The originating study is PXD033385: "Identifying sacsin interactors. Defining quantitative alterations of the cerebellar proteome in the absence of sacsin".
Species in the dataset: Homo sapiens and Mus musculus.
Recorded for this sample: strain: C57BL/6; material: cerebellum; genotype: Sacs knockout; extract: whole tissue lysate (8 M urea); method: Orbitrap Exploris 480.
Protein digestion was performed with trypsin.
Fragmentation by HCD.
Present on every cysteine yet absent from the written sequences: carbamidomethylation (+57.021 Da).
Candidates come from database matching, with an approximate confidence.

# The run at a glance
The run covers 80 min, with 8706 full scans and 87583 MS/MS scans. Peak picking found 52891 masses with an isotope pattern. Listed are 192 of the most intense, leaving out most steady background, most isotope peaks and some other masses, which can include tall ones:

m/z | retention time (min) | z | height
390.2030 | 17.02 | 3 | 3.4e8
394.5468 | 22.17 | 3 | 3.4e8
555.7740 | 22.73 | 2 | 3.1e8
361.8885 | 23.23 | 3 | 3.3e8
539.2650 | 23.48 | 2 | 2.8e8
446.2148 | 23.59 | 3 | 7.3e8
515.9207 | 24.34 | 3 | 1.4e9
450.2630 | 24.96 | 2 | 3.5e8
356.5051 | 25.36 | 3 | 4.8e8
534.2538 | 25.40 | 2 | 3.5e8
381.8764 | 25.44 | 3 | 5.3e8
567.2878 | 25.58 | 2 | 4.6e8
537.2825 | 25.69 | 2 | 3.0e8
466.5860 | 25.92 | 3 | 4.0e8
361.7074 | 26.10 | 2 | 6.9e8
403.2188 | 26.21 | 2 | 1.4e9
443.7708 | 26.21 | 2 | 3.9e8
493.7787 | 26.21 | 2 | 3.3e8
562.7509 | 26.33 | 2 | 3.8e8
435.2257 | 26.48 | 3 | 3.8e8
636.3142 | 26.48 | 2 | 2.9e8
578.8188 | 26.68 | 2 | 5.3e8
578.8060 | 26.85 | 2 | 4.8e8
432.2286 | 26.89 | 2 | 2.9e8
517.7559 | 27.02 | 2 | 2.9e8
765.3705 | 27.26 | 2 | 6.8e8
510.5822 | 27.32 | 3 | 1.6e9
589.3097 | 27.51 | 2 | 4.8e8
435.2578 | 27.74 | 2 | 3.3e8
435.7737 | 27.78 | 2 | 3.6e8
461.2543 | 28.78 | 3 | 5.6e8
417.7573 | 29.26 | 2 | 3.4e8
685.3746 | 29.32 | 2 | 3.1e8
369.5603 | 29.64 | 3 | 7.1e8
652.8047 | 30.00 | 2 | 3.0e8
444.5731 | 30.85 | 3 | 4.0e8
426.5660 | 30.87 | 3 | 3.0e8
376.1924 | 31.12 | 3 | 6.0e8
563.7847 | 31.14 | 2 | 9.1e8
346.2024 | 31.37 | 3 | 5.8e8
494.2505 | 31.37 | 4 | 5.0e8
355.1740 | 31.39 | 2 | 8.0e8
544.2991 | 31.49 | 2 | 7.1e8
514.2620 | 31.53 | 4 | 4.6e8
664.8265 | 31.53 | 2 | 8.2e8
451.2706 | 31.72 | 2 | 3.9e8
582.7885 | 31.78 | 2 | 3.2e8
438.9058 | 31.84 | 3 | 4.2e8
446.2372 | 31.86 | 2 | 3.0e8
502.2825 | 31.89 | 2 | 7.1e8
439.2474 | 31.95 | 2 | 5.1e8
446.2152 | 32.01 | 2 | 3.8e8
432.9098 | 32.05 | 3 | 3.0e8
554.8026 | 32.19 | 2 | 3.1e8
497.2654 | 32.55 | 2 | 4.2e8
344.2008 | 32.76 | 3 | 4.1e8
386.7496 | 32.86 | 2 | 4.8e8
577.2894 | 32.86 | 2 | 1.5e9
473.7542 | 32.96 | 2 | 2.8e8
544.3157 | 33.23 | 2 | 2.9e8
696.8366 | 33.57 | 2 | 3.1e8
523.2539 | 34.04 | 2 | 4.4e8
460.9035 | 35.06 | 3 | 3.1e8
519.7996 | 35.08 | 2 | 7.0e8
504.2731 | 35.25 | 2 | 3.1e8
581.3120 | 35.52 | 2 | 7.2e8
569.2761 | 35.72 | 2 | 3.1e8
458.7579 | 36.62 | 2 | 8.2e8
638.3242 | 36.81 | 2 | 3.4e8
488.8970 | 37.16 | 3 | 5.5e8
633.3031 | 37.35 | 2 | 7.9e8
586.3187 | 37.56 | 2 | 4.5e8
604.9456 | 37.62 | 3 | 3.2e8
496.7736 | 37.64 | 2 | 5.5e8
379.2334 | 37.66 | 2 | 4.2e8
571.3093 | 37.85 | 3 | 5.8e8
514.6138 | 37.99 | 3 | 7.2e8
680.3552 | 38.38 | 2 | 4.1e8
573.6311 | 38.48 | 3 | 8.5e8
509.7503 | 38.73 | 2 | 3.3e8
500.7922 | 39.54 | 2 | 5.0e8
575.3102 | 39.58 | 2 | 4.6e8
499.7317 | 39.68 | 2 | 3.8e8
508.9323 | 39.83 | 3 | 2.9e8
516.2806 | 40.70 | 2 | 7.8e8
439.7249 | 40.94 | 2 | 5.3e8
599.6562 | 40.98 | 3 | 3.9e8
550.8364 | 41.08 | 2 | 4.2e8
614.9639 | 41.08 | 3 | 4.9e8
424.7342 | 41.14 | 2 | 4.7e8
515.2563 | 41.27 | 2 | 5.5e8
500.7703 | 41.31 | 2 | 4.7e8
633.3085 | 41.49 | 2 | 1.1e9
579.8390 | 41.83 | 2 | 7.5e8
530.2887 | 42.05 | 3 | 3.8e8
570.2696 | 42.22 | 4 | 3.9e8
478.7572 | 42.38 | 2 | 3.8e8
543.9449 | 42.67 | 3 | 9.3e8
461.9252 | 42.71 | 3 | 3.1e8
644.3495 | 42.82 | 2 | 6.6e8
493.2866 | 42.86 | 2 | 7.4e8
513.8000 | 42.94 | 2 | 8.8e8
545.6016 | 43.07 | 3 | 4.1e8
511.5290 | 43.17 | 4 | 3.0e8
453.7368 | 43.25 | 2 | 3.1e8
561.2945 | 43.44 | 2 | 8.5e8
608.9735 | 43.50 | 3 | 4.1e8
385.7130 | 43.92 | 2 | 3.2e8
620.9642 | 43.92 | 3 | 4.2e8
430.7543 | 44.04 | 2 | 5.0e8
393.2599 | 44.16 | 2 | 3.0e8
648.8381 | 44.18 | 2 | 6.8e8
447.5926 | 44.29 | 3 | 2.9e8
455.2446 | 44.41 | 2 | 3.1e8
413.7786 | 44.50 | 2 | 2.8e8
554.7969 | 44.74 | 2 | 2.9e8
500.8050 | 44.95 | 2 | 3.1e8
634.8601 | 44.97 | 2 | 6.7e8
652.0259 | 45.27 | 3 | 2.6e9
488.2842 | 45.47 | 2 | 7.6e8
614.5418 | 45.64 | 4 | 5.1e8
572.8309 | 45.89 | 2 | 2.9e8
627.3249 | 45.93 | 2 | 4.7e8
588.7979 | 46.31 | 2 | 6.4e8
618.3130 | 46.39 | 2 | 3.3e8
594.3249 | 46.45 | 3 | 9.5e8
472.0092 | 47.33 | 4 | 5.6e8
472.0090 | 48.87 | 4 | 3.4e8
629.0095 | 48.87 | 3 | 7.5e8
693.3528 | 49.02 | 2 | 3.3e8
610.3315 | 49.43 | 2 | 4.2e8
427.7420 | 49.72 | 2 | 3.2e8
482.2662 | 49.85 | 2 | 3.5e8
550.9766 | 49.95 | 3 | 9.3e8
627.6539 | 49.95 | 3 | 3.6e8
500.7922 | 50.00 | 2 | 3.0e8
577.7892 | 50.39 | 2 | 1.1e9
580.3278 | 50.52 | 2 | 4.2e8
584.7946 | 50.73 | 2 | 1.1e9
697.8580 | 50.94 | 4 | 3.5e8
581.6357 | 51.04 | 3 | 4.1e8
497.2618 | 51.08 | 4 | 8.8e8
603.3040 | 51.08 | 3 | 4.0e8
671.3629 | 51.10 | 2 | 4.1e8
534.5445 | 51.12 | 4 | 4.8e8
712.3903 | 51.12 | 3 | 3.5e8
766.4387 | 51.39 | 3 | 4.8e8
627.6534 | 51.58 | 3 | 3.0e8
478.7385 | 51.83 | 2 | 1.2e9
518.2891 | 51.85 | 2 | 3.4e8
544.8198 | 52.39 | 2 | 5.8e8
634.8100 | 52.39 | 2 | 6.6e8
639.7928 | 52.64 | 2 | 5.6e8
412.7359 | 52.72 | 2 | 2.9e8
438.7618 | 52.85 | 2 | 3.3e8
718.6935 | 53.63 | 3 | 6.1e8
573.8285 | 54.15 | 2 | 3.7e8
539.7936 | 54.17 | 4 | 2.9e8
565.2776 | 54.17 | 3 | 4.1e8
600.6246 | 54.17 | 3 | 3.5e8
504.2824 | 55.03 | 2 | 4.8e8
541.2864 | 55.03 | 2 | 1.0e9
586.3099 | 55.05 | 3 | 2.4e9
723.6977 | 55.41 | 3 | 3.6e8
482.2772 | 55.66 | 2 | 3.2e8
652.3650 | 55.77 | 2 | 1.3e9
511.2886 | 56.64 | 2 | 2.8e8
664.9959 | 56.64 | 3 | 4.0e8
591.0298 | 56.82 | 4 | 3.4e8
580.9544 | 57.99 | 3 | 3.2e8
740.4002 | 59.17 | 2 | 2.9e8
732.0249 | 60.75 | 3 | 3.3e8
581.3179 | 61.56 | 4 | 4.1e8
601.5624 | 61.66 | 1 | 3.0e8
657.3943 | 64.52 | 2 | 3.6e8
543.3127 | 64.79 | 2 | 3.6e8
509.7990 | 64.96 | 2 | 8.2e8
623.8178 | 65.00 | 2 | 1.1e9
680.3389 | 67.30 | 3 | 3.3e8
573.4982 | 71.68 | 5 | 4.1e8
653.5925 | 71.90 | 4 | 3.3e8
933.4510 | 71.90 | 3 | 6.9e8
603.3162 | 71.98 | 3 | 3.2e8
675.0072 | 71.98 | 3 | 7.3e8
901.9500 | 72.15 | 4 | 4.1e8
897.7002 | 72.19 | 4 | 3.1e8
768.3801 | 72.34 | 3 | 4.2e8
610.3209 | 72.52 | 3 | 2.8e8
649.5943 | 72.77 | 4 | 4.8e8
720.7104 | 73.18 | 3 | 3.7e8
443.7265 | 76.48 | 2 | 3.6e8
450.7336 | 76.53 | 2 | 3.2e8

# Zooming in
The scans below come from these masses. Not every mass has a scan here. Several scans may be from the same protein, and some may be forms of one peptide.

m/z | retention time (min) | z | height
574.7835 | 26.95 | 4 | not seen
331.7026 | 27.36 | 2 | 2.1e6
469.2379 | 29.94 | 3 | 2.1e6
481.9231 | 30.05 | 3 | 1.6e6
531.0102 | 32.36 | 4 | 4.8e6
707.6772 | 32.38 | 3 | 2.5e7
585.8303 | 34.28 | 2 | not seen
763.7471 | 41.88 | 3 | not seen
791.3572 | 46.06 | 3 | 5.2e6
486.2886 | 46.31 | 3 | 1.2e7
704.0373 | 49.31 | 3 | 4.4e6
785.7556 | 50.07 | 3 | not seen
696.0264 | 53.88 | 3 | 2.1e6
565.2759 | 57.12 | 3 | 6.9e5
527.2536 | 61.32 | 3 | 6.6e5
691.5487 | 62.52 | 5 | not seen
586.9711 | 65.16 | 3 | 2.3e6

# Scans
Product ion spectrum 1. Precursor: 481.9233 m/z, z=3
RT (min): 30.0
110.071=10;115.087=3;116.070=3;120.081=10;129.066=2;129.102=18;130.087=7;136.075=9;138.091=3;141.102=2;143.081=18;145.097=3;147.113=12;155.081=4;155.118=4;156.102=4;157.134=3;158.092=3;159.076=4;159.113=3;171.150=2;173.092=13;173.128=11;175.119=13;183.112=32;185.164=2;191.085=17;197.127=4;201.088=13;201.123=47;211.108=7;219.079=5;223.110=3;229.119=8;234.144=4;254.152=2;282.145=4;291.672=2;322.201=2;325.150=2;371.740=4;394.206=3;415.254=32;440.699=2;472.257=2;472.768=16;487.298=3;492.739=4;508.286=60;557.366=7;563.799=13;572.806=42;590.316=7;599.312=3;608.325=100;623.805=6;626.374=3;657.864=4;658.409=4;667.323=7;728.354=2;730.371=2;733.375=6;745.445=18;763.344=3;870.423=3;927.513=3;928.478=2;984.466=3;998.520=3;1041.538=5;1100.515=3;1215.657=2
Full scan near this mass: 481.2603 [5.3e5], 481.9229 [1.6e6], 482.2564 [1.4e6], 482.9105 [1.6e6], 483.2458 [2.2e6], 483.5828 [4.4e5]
Suggested sequence: EVAEADSVRQALR
Certainty: 0.99
From: Plectin (Plec, Q9QXS1)
Fragment annotation:
158.092  y1-NH3+
173.092  int AE-CO
175.119  y1+
201.088  int AE
201.123  a2+
211.108  b2-H2O+
229.119  b2+
282.145  b3-H2O+
322.201  y5++
371.740  y6++
415.254  y7++
472.768  y8++
487.298  y4+
508.286  y9++
563.799  y10-H2O++
572.806  y10++
608.325  y11++
626.374  y5-NH3+
657.864  y12++
927.513  y8-NH3+
1215.657  y11+

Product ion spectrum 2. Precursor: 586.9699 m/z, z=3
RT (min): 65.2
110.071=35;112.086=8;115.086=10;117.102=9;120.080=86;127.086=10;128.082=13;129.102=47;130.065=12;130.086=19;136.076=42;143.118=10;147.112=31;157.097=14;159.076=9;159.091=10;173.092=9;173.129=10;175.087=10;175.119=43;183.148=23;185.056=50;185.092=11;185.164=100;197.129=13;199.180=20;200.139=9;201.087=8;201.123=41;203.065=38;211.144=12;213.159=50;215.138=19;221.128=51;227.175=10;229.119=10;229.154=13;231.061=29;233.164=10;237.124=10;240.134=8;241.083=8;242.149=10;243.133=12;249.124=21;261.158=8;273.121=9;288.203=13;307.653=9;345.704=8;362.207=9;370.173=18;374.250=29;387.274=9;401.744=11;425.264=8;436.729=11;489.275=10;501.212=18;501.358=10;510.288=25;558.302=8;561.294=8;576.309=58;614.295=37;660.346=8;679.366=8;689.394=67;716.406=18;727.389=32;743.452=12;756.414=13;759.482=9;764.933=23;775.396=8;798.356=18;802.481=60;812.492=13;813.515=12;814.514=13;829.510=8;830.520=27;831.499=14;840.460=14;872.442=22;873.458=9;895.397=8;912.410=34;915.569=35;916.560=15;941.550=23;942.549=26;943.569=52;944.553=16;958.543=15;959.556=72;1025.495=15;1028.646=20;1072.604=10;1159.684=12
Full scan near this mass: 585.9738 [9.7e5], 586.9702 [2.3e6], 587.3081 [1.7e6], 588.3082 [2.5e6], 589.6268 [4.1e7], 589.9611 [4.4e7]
Suggested sequence: DDPSGQMLLLLSDARK
Certainty: 0.99
From: Plectin (Plec, Q9QXS1)
Fragment annotation:
112.086  immonium R-NH3
129.102  y1-H2O+
130.086  y1-NH3+
147.112  y1+
203.065  a2+
231.061  b2+
273.121  int SGQ
370.173  int PSGQ
374.250  y3+
401.744  y7++
489.275  y4+
501.212  int PSGQM
510.288  y14+++
558.302  y5-H2O+
576.309  y5+
614.295  int PSGQML
689.394  y6+
716.406  y13++
756.414  y14-NH3++
764.933  y14++
802.481  y7+
915.569  y8+
1028.646  y9+
1159.684  y10+

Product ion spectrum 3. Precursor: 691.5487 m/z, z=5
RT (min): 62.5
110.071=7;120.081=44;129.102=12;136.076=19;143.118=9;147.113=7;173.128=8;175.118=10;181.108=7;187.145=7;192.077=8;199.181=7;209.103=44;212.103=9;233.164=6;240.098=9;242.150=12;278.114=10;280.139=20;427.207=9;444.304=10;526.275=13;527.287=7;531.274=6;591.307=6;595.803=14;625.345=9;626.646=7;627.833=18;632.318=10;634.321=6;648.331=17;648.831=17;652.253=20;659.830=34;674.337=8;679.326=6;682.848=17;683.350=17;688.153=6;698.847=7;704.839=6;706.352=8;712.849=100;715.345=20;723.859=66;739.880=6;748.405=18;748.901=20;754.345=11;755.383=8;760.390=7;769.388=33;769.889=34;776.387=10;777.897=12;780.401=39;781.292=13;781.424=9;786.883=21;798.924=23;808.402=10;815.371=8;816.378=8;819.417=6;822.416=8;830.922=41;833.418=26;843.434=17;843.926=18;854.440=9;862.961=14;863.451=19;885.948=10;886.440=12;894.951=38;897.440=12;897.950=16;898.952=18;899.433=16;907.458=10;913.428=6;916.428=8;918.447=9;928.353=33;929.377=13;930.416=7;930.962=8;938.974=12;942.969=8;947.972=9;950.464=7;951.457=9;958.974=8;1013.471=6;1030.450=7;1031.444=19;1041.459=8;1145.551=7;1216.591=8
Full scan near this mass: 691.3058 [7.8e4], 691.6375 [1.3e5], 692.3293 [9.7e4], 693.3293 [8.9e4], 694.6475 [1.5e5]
Suggested sequence: AHAFVVQQREEELQQTLQQEQNM[+15.9949]LDRLR
Certainty: 0.99
From: Plectin (Plec, Q9QXS1)
Fragment annotation:
110.071  immonium H
120.081  immonium F
175.118  y1+
181.108  a2+
209.103  b2+
242.150  int LQ
280.139  b3+
427.207  b4+
444.304  y3+
526.275  b5+
531.274  y8++
595.803  y9++
625.345  b6+
627.833  y10-CH4SO++
632.318  b16+++
648.331  b11++
648.831  b11++ 13C
659.830  y10++
688.153  parent-NH3^5
712.849  b12++
715.345  y11-NH3++
723.859  y11++
748.405  y12-CH4SO++
748.901  y12-CH4SO++ 13C
755.383  b19+++
760.390  b13-H2O++
769.388  b13++
769.889  b13++ 13C
780.401  y12++
798.924  y13-CH4SO++
822.416  y13-NH3++
830.922  y13++
833.418  b14++
863.451  b8-H2O+
885.948  y14-H2O++
886.440  y14-NH3++
894.951  y14++
897.440  b15++
897.950  b15++ 13C
938.974  b16-H2O++
947.972  b16++
950.464  y15-NH3++
958.974  y15++

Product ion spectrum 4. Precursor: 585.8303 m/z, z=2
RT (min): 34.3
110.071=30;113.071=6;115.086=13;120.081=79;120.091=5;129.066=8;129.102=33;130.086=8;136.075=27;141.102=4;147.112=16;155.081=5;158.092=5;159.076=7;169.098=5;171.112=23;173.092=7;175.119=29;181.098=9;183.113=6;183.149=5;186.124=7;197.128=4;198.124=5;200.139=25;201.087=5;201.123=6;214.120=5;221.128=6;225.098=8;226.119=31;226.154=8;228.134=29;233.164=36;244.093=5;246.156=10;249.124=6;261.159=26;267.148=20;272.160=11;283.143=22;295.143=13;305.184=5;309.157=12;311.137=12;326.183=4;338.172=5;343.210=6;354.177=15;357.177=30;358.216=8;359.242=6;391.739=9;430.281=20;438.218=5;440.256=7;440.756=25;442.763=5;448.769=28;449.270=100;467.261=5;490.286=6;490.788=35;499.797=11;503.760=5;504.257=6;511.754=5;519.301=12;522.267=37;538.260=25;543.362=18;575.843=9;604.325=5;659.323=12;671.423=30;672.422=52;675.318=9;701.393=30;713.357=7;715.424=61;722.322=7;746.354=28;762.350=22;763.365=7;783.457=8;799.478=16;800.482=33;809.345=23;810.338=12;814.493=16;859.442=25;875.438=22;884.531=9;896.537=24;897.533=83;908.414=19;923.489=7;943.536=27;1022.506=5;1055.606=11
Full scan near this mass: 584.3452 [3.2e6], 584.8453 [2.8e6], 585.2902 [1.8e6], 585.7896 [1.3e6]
Suggested sequence: NIEVPFKPAR
Certainty: 0.55
Other possibilities: something else, 0.45
From: Cytoplasmic aconitate hydratase (Aco1, P28271), if the peptide is right
Fragment annotation:
120.081  immonium F
158.092  y1-NH3+
175.119  y1+
200.139  a2+
228.134  b2+
246.156  y2+
326.183  y3-NH3+
343.210  y3+
357.177  b3+
358.216  y6++
715.424  y6+
814.493  y7+
943.536  y8+

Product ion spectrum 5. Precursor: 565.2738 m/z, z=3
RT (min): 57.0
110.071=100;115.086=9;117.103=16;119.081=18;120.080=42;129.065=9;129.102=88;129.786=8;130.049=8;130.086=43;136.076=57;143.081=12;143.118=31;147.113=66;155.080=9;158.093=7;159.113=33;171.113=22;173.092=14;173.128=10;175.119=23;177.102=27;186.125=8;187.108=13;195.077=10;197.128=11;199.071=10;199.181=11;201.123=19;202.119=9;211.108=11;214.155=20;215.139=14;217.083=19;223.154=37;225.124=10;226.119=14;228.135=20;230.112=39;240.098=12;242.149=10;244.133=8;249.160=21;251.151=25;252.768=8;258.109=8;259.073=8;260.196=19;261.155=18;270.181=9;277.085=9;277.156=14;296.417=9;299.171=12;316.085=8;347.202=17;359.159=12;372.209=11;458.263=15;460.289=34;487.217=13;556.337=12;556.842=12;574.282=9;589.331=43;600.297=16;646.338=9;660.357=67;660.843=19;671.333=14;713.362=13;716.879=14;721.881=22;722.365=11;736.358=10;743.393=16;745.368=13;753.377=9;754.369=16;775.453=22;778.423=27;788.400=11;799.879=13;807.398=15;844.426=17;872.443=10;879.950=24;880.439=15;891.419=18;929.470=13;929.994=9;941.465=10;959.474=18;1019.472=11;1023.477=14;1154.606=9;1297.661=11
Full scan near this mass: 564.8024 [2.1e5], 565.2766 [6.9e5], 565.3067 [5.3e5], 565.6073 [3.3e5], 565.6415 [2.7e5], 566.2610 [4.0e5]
Suggested sequence: TQEQLASEM[+15.9949]AELTAR
Certainty: 0.99
From: Moesin (Msn, P26041)
Fragment annotation:
158.093  y1-NH3+
175.119  y1+
202.119  a2+
230.112  b2+
347.202  y3+
359.159  b3+
460.289  y4+
487.217  b4+
589.331  y5+
600.297  b5+
660.357  y6+
671.333  b6+
807.398  y7+
872.443  y8-CH4SO+
959.474  y9-CH4SO+
1023.477  y9+

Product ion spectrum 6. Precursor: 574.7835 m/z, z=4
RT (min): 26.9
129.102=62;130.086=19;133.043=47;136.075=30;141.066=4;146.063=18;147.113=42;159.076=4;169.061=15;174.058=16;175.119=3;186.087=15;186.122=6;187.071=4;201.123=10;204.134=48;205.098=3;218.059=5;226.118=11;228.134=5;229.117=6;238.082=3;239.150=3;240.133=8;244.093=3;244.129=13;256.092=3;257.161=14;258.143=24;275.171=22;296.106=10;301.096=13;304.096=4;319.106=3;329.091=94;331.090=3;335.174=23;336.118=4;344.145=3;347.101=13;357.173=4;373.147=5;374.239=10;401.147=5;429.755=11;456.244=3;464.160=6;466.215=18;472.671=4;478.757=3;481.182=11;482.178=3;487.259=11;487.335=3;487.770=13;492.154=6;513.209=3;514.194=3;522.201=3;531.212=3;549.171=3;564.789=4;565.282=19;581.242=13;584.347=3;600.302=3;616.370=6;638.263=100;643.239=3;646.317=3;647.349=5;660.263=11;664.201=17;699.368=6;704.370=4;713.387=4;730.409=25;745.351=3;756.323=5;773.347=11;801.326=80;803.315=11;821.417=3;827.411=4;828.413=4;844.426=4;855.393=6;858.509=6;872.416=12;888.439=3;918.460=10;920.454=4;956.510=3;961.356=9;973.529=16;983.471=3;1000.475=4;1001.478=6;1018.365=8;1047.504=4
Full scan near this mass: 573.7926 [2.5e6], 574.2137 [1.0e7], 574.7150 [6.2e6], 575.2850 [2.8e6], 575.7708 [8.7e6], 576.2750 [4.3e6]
Suggested sequence: no peptide assigned

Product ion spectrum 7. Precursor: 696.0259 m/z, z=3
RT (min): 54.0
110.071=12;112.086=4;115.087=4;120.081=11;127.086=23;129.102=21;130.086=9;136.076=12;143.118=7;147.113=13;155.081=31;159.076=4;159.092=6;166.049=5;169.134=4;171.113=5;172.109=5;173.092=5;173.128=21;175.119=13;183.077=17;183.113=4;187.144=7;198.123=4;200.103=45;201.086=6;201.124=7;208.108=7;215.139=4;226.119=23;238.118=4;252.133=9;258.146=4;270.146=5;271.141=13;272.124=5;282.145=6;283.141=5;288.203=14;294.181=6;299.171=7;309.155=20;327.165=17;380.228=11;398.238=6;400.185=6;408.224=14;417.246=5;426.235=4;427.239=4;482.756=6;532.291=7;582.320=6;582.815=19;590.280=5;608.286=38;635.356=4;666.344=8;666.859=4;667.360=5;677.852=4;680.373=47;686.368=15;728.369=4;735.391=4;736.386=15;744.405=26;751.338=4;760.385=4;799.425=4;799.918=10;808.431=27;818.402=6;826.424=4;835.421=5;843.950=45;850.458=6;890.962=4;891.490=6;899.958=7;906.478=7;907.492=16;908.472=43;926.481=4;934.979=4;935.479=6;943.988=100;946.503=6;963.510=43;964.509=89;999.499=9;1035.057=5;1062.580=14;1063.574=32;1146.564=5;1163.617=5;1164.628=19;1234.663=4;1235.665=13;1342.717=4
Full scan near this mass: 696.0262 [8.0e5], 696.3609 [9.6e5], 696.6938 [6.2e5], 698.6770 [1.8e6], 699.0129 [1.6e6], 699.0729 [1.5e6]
Suggested sequence: AQAEAQQPVFNTLRDELR
Certainty: 0.99
From: Plectin (Plec, Q9QXS1)
Fragment annotation:
112.086  immonium R-NH3
120.081  immonium F
172.109  a2+
175.119  y1+
183.077  b2-NH3+
200.103  b2+
271.141  b3+
272.124  int AEA
288.203  y2+
400.185  b4+
417.246  y3+
680.373  y11++
735.391  y12-H2O++
744.405  y12++
799.425  y13-H2O++
799.918  y13-NH3++
808.431  y13++
835.421  b15++
843.950  y14++
908.472  y15++
934.979  y16-H2O++
935.479  y16-NH3++
943.988  y16++
999.499  y17-NH3++
1163.617  y9+
1342.717  y11-NH3+

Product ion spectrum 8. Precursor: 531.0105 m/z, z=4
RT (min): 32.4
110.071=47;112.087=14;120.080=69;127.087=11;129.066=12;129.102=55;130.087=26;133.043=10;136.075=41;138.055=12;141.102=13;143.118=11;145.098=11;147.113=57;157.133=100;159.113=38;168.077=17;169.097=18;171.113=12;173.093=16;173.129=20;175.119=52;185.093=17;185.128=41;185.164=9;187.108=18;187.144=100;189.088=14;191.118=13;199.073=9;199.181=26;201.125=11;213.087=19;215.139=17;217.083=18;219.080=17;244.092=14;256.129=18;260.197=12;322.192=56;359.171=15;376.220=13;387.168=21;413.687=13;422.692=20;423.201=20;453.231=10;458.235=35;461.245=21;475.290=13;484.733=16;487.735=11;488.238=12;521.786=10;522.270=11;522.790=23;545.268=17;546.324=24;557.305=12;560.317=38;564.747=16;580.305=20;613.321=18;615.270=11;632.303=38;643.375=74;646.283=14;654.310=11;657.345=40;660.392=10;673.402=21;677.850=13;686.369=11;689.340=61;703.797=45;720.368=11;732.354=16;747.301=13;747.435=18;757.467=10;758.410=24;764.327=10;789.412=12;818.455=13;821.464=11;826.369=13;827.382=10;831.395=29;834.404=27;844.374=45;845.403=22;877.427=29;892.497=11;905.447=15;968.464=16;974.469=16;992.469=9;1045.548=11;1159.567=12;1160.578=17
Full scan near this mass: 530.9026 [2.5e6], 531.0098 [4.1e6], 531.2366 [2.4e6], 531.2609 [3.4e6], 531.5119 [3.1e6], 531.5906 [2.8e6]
Suggested sequence: ALRTDYNASVSVPDSSGPER
Certainty: 0.99
From: Heterogeneous nuclear ribonucleoprotein K (Hnrnpk, P61979)
Fragment annotation:
112.087  immonium R-NH3
136.075  immonium Y
157.133  a2+
175.119  y1+
185.128  b2+
413.687  y8-H2O++
422.692  y8++
453.231  b8++
458.235  y4+
487.735  b9-H2O++
488.238  b9-H2O++ 13C
545.268  y5+
557.305  b5+
615.270  y6-NH3+
632.303  y6+
720.368  b6+
826.369  y8-H2O+
834.404  b7+
844.374  y8+
905.447  b8+
974.469  b9-H2O+
992.469  b9+
1160.578  b11-H2O+

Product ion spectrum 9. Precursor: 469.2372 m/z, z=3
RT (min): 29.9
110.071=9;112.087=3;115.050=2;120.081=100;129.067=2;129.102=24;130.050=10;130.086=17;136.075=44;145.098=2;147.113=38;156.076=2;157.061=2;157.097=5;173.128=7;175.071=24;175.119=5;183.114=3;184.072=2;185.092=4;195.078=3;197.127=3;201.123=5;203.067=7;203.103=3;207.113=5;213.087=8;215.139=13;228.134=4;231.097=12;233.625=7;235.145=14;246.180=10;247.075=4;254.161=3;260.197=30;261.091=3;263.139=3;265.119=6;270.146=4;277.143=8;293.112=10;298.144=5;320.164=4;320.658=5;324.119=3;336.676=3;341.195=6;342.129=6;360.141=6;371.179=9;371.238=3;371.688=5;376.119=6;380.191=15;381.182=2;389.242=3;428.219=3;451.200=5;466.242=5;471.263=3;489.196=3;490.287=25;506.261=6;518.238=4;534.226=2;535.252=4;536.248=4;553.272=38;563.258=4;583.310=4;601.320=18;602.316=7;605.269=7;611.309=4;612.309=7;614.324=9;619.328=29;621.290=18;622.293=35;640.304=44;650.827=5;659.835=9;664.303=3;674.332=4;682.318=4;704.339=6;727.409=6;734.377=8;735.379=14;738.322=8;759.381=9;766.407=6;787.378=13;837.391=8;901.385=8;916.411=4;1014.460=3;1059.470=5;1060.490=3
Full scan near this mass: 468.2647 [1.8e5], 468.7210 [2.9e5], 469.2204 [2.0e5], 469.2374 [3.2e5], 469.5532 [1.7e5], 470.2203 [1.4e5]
Suggested sequence: SPRPDSFETEIK
Certainty: 0.99
From: Rab3 GTPase-activating protein non-catalytic subunit (Rab3gap2, Q8BMG7)
Fragment annotation:
112.087  immonium R-NH3
120.081  immonium F
129.102  y1-H2O+
130.086  y1-NH3+
147.113  y1+
157.097  a2+
175.071  int DS-CO
185.092  b2+
203.067  int DS
203.103  int ET-CO
213.087  int PD
231.097  int ET
254.161  int PR
260.197  y2+
277.143  b5++
320.658  b6++
341.195  b3+
342.129  int ETE-H2O
360.141  int ETE
389.242  y3+
466.242  int PRPD
490.287  y4+
536.248  b5-NH3+
553.272  b5+
601.320  y5-H2O+
611.309  y10++
612.309  a6+
619.328  y5+
621.290  b11-H2O++
622.293  b6-H2O+
640.304  b6+
650.827  y11-H2O++
659.835  y11++
759.381  a7+
766.407  y6+
787.378  b7+
916.411  b8+

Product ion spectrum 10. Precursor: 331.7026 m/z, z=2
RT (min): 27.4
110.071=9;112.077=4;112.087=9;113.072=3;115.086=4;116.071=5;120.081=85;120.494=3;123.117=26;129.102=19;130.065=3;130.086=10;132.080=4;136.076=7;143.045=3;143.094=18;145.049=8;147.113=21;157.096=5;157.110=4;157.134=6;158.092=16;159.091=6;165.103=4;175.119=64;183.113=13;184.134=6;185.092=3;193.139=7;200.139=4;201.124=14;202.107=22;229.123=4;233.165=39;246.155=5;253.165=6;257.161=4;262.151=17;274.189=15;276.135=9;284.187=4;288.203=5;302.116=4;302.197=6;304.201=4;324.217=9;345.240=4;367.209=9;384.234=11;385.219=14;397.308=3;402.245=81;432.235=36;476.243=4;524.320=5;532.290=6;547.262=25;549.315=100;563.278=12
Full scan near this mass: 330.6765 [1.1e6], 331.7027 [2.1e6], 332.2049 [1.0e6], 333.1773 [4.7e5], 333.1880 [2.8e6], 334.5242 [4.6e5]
Suggested sequence: no reliable match

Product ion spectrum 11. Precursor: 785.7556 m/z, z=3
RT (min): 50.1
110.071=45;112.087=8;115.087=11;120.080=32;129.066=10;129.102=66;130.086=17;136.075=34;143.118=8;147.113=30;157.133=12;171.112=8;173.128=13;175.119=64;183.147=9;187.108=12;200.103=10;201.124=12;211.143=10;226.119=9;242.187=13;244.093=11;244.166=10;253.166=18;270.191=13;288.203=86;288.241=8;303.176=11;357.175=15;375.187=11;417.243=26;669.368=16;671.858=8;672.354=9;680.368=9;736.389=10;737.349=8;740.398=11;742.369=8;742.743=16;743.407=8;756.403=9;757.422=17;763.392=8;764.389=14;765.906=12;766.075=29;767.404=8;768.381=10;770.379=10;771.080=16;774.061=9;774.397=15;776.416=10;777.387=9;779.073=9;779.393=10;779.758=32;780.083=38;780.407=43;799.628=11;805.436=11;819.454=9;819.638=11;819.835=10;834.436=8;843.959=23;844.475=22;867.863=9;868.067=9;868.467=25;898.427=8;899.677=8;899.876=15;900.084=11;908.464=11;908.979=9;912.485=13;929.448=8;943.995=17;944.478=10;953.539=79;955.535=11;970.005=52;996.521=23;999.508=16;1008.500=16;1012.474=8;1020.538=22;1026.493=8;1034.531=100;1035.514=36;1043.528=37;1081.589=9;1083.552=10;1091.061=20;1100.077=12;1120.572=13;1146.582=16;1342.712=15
Against scan 7, this peptide measures about 269.19 Da heavier. Shared peaks include that scan's y1+, y2+, y3+, y11++, y14++, y15++ and y16++. Shifted by that mass, divided by the ion's charge: that scan's b4+ to 669.368 (b6+ here), b15++ to 970.005 (b17++ here).
Suggested sequence: LRAQAEAQQPVFNTLRDELR
Certainty: 0.99
From: Plectin (Plec, Q9QXS1)
Fragment annotation:
112.087  immonium R-NH3
120.080  immonium F
175.119  y1+
200.103  int AQ
226.119  int QP
253.166  b2-NH3+
270.191  b2+
288.203  y2+
417.243  y3+
669.368  b6+
671.858  y11-NH3++
672.354  y11-NH3++ 13C
680.368  y11++
740.398  b7+
779.758  parent-H2O+++
780.083  parent-NH3+++
834.436  b15++
843.959  y14++
868.467  b8+
908.464  y15++
912.485  b16++
943.995  y16++
970.005  b17++
996.521  b9+
999.508  y8-NH3+
1034.531  b18++
1043.528  y18++
1091.061  b19++
1146.582  y9-NH3+
1342.712  y11-NH3+

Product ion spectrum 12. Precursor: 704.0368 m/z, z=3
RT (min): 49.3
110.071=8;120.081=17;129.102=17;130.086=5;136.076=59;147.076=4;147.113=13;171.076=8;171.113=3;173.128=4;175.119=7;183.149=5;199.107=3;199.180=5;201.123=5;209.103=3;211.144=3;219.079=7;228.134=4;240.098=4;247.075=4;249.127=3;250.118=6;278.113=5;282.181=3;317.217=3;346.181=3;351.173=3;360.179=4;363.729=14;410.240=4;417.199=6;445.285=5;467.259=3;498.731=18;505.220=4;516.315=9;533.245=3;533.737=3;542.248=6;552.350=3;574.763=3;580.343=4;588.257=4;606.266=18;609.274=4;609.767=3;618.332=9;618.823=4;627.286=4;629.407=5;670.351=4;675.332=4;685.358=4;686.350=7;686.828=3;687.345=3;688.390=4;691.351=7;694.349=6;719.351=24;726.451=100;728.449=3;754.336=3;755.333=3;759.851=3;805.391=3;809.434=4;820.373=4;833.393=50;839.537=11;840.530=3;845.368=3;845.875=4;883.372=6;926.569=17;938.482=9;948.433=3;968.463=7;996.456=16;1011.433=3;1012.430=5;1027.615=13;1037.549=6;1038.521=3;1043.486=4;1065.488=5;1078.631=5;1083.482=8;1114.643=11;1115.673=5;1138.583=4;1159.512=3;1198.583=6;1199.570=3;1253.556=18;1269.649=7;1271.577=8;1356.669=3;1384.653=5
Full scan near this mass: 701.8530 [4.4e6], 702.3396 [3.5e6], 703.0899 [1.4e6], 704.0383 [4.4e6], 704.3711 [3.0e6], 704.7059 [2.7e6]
Suggested sequence: RSTCTINYSTSLPLAQGIK
Certainty: 0.99
From: Alpha-aminoadipic semialdehyde dehydrogenase (Aldh7a1, Q9DBF1)
Fragment annotation:
129.102  y1-H2O+
130.086  y1-NH3+
136.076  immonium Y
147.113  y1+
171.113  int GI
173.128  int SL-CO
183.149  int LP-CO
201.123  int SL
211.144  int LP
228.134  int IN
250.118  int NY-CO
278.113  int NY
282.181  int PLA
317.217  y3+
351.173  b6-H2O++
360.179  b6++
363.729  y7++
410.240  int PLAQ
417.199  b7++
467.259  int PLAQG
498.731  b8++
505.220  b4+
516.315  y5+
533.245  b9-H2O++
533.737  b9-NH3++
542.248  b9++
580.343  int PLAQGI
588.257  b5-H2O+
606.266  b5+
627.286  b11-H2O++
691.351  a6+
719.351  b6+
726.451  y7+
833.393  b7+
839.537  y8+
926.569  y9+
968.463  a8+
996.456  b8+
1027.615  y10+
1065.488  b9-H2O+
1083.482  b9+
1114.643  y11+
1253.556  b11-H2O+
1271.577  b11+
1384.653  b12+

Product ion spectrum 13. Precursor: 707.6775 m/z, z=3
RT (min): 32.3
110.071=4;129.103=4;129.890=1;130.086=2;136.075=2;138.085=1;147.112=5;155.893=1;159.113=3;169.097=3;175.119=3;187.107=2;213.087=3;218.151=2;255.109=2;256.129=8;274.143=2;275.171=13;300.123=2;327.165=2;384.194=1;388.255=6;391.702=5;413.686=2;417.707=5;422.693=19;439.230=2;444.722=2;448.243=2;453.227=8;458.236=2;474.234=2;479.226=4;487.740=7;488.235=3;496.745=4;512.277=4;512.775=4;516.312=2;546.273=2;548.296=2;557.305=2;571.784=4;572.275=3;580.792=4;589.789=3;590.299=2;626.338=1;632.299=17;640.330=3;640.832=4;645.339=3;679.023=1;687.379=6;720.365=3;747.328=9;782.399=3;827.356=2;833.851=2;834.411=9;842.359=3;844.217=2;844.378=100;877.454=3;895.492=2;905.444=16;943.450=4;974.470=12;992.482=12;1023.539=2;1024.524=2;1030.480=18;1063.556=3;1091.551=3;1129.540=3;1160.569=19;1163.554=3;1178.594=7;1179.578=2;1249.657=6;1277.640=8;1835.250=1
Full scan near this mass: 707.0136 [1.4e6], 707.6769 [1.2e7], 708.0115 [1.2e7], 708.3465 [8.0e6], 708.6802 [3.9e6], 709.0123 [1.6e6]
The same neutral mass as scan 8, in a different charge state and at about the same time. Shared peaks include that scan's b8+, b8++, b9+, y1+, y4+, y6+, y8+ and y8++.
Suggested sequence: ALRTDYNASVSVPDSSGPER
Certainty: 0.99
From: Heterogeneous nuclear ribonucleoprotein K (Hnrnpk, P61979)
Fragment annotation:
136.075  immonium Y
159.113  int SV-CO
169.097  int SV-H2O
175.119  y1+
187.107  int SV
213.087  int PD
384.194  y3-NH3+
413.686  y8-H2O++
417.707  b7++
422.693  y8++
444.722  b8-NH3++
453.227  b8++
458.236  y4+
487.740  b9-H2O++
488.235  b9-NH3++
496.745  b9++
546.273  b10++
557.305  b5+
580.792  b11-H2O++
589.789  b11++
632.299  y6+
720.365  b6+
747.328  y7+
827.356  y8-NH3+
834.411  b7+
844.378  y8+
877.454  a8+
905.444  b8+
943.450  y9+
974.470  b9-H2O+
992.482  b9+
1030.480  y10+
1063.556  a10+
1091.551  b10+
1129.540  y11+
1160.569  b11-H2O+
1178.594  b11+
1249.657  a12+
1277.640  b12+

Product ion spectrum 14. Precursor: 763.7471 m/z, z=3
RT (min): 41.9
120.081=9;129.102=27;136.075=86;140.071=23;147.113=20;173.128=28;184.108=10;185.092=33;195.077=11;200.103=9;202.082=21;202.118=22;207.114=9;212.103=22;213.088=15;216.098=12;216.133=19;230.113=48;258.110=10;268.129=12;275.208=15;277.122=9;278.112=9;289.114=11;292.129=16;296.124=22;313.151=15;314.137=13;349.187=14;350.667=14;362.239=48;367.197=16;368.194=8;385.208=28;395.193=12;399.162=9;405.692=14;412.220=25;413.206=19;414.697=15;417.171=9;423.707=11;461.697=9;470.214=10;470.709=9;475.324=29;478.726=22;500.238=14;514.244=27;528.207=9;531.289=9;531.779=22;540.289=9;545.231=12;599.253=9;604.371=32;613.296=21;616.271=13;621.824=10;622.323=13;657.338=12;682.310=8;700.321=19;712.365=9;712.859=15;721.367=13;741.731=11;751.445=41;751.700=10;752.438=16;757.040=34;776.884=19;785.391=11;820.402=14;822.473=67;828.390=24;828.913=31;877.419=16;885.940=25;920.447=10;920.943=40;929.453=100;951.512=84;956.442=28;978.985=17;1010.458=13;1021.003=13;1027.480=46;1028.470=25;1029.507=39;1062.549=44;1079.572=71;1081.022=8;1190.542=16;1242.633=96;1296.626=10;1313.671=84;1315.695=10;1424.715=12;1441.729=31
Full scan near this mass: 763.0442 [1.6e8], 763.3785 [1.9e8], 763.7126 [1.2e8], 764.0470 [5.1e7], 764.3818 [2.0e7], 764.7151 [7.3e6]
Suggested sequence: no peptide assigned

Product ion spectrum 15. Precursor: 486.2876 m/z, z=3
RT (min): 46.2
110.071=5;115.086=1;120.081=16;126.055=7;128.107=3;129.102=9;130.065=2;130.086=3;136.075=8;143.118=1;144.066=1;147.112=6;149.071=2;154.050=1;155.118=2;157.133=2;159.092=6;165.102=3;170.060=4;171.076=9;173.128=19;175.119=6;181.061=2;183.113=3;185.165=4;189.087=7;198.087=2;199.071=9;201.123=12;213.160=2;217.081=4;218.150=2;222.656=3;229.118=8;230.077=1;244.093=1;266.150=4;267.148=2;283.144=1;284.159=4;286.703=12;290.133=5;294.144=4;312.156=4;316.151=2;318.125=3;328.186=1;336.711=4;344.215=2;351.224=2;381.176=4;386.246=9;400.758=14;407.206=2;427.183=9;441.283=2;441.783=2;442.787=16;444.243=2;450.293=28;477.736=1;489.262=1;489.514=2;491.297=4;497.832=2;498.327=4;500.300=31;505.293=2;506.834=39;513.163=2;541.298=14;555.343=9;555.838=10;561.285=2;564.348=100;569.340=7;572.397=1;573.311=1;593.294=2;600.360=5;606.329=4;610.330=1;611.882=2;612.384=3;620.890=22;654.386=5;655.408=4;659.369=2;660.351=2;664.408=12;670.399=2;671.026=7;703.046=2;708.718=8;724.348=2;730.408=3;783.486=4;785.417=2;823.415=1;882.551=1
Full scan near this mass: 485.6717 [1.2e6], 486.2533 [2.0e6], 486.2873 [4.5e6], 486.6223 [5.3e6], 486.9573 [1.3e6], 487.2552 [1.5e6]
Suggested sequence: ESIDLVLDRIRK
Certainty: 0.99
From: Tubulin alpha-8 chain (Tuba8, Q9JJZ2)
Fragment annotation:
129.102  y1-H2O+
130.086  y1-NH3+
147.112  y1+
173.128  int SI-CO
183.113  int SI-H2O
185.165  int LV-CO
189.087  a2+
199.071  b2-H2O+
201.123  int SI
213.160  int LV
217.081  b2+
229.118  int ID
286.703  y4++
312.156  b3-H2O+
316.151  int SID
328.186  int DLV
344.215  y5++
400.758  y6++
427.183  b4-H2O+
441.283  y7-H2O++
441.783  y7-NH3++
450.293  y7++
497.832  y8-H2O++
506.834  y8++
555.343  y9-H2O++
555.838  y9-NH3++
564.348  y9++
572.397  y4+
611.882  y10-H2O++
620.890  y10++
664.408  y11++
670.399  y5-NH3+
783.486  y6-NH3+
882.551  y7-NH3+

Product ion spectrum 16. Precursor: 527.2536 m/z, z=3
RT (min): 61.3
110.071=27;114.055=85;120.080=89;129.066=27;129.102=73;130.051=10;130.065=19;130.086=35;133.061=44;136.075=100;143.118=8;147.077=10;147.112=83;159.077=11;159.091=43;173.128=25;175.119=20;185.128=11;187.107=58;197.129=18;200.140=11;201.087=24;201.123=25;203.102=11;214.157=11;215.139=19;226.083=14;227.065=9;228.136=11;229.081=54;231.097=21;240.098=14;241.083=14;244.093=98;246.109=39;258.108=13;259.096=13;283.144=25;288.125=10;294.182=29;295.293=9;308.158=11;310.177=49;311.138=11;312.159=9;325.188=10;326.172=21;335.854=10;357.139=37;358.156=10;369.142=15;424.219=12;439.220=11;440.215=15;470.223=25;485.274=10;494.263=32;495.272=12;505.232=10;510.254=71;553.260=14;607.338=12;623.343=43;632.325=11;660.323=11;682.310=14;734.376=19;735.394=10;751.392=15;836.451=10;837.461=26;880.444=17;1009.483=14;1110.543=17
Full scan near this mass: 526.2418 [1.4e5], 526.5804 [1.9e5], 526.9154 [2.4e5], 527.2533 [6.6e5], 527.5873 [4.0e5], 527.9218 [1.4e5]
Suggested sequence: [+42.0106]-ADQLTEEQVTEFK
Certainty: 0.99
From: Calmodulin-like protein 3 (CALML3, P27482, Homo sapiens)
Fragment annotation:
114.055  b1+
120.080  immonium F
129.102  y1-H2O+
130.086  y1-NH3+
147.112  y1+
201.087  a2+
229.081  b2+
294.182  y2+
357.139  b3+
470.223  b4+
553.260  b5-H2O+
623.343  y5+
682.310  b6-H2O+
734.376  y6-NH3+
751.392  y6+
880.444  y7+
1009.483  y8+
1110.543  y9+

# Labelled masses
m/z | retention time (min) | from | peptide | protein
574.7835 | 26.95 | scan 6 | unassigned | -
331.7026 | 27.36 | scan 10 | unassigned | -
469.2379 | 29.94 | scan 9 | SPRPDSFETEIK | Rab3gap2
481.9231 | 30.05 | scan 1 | EVAEADSVRQALR | Plec
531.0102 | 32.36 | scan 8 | ALRTDYNASVSVPDSSGPER | Hnrnpk
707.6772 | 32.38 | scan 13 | ALRTDYNASVSVPDSSGPER | Hnrnpk
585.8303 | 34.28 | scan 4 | NIEVPFKPAR (uncertain) | Aco1, if the peptide is right
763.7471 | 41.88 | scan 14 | unassigned | -
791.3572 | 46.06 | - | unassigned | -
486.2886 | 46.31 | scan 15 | ESIDLVLDRIRK | Tuba8
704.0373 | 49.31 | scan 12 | RSTCTINYSTSLPLAQGIK | Aldh7a1
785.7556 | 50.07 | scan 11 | LRAQAEAQQPVFNTLRDELR | Plec
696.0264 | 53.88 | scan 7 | AQAEAQQPVFNTLRDELR | Plec
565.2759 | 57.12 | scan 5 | TQEQLASEM[+15.9949]AELTAR | Msn
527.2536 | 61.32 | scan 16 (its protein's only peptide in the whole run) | [+42.0106]-ADQLTEEQVTEFK | CALML3 (rests on one peptide)
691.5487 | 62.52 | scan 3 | AHAFVVQQREEELQQTLQQEQNM[+15.9949]LDRLR | Plec
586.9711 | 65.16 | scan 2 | DDPSGQMLLLLSDARK | Plec

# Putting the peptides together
- Scans 1, 2, 3, 7 and 11: 5 peptides of Plectin (Plec, Q9QXS1). These scans cover residues 1280-1299, 2198-2225, 3153-3165 and 4011-4026 of its 4691 residues.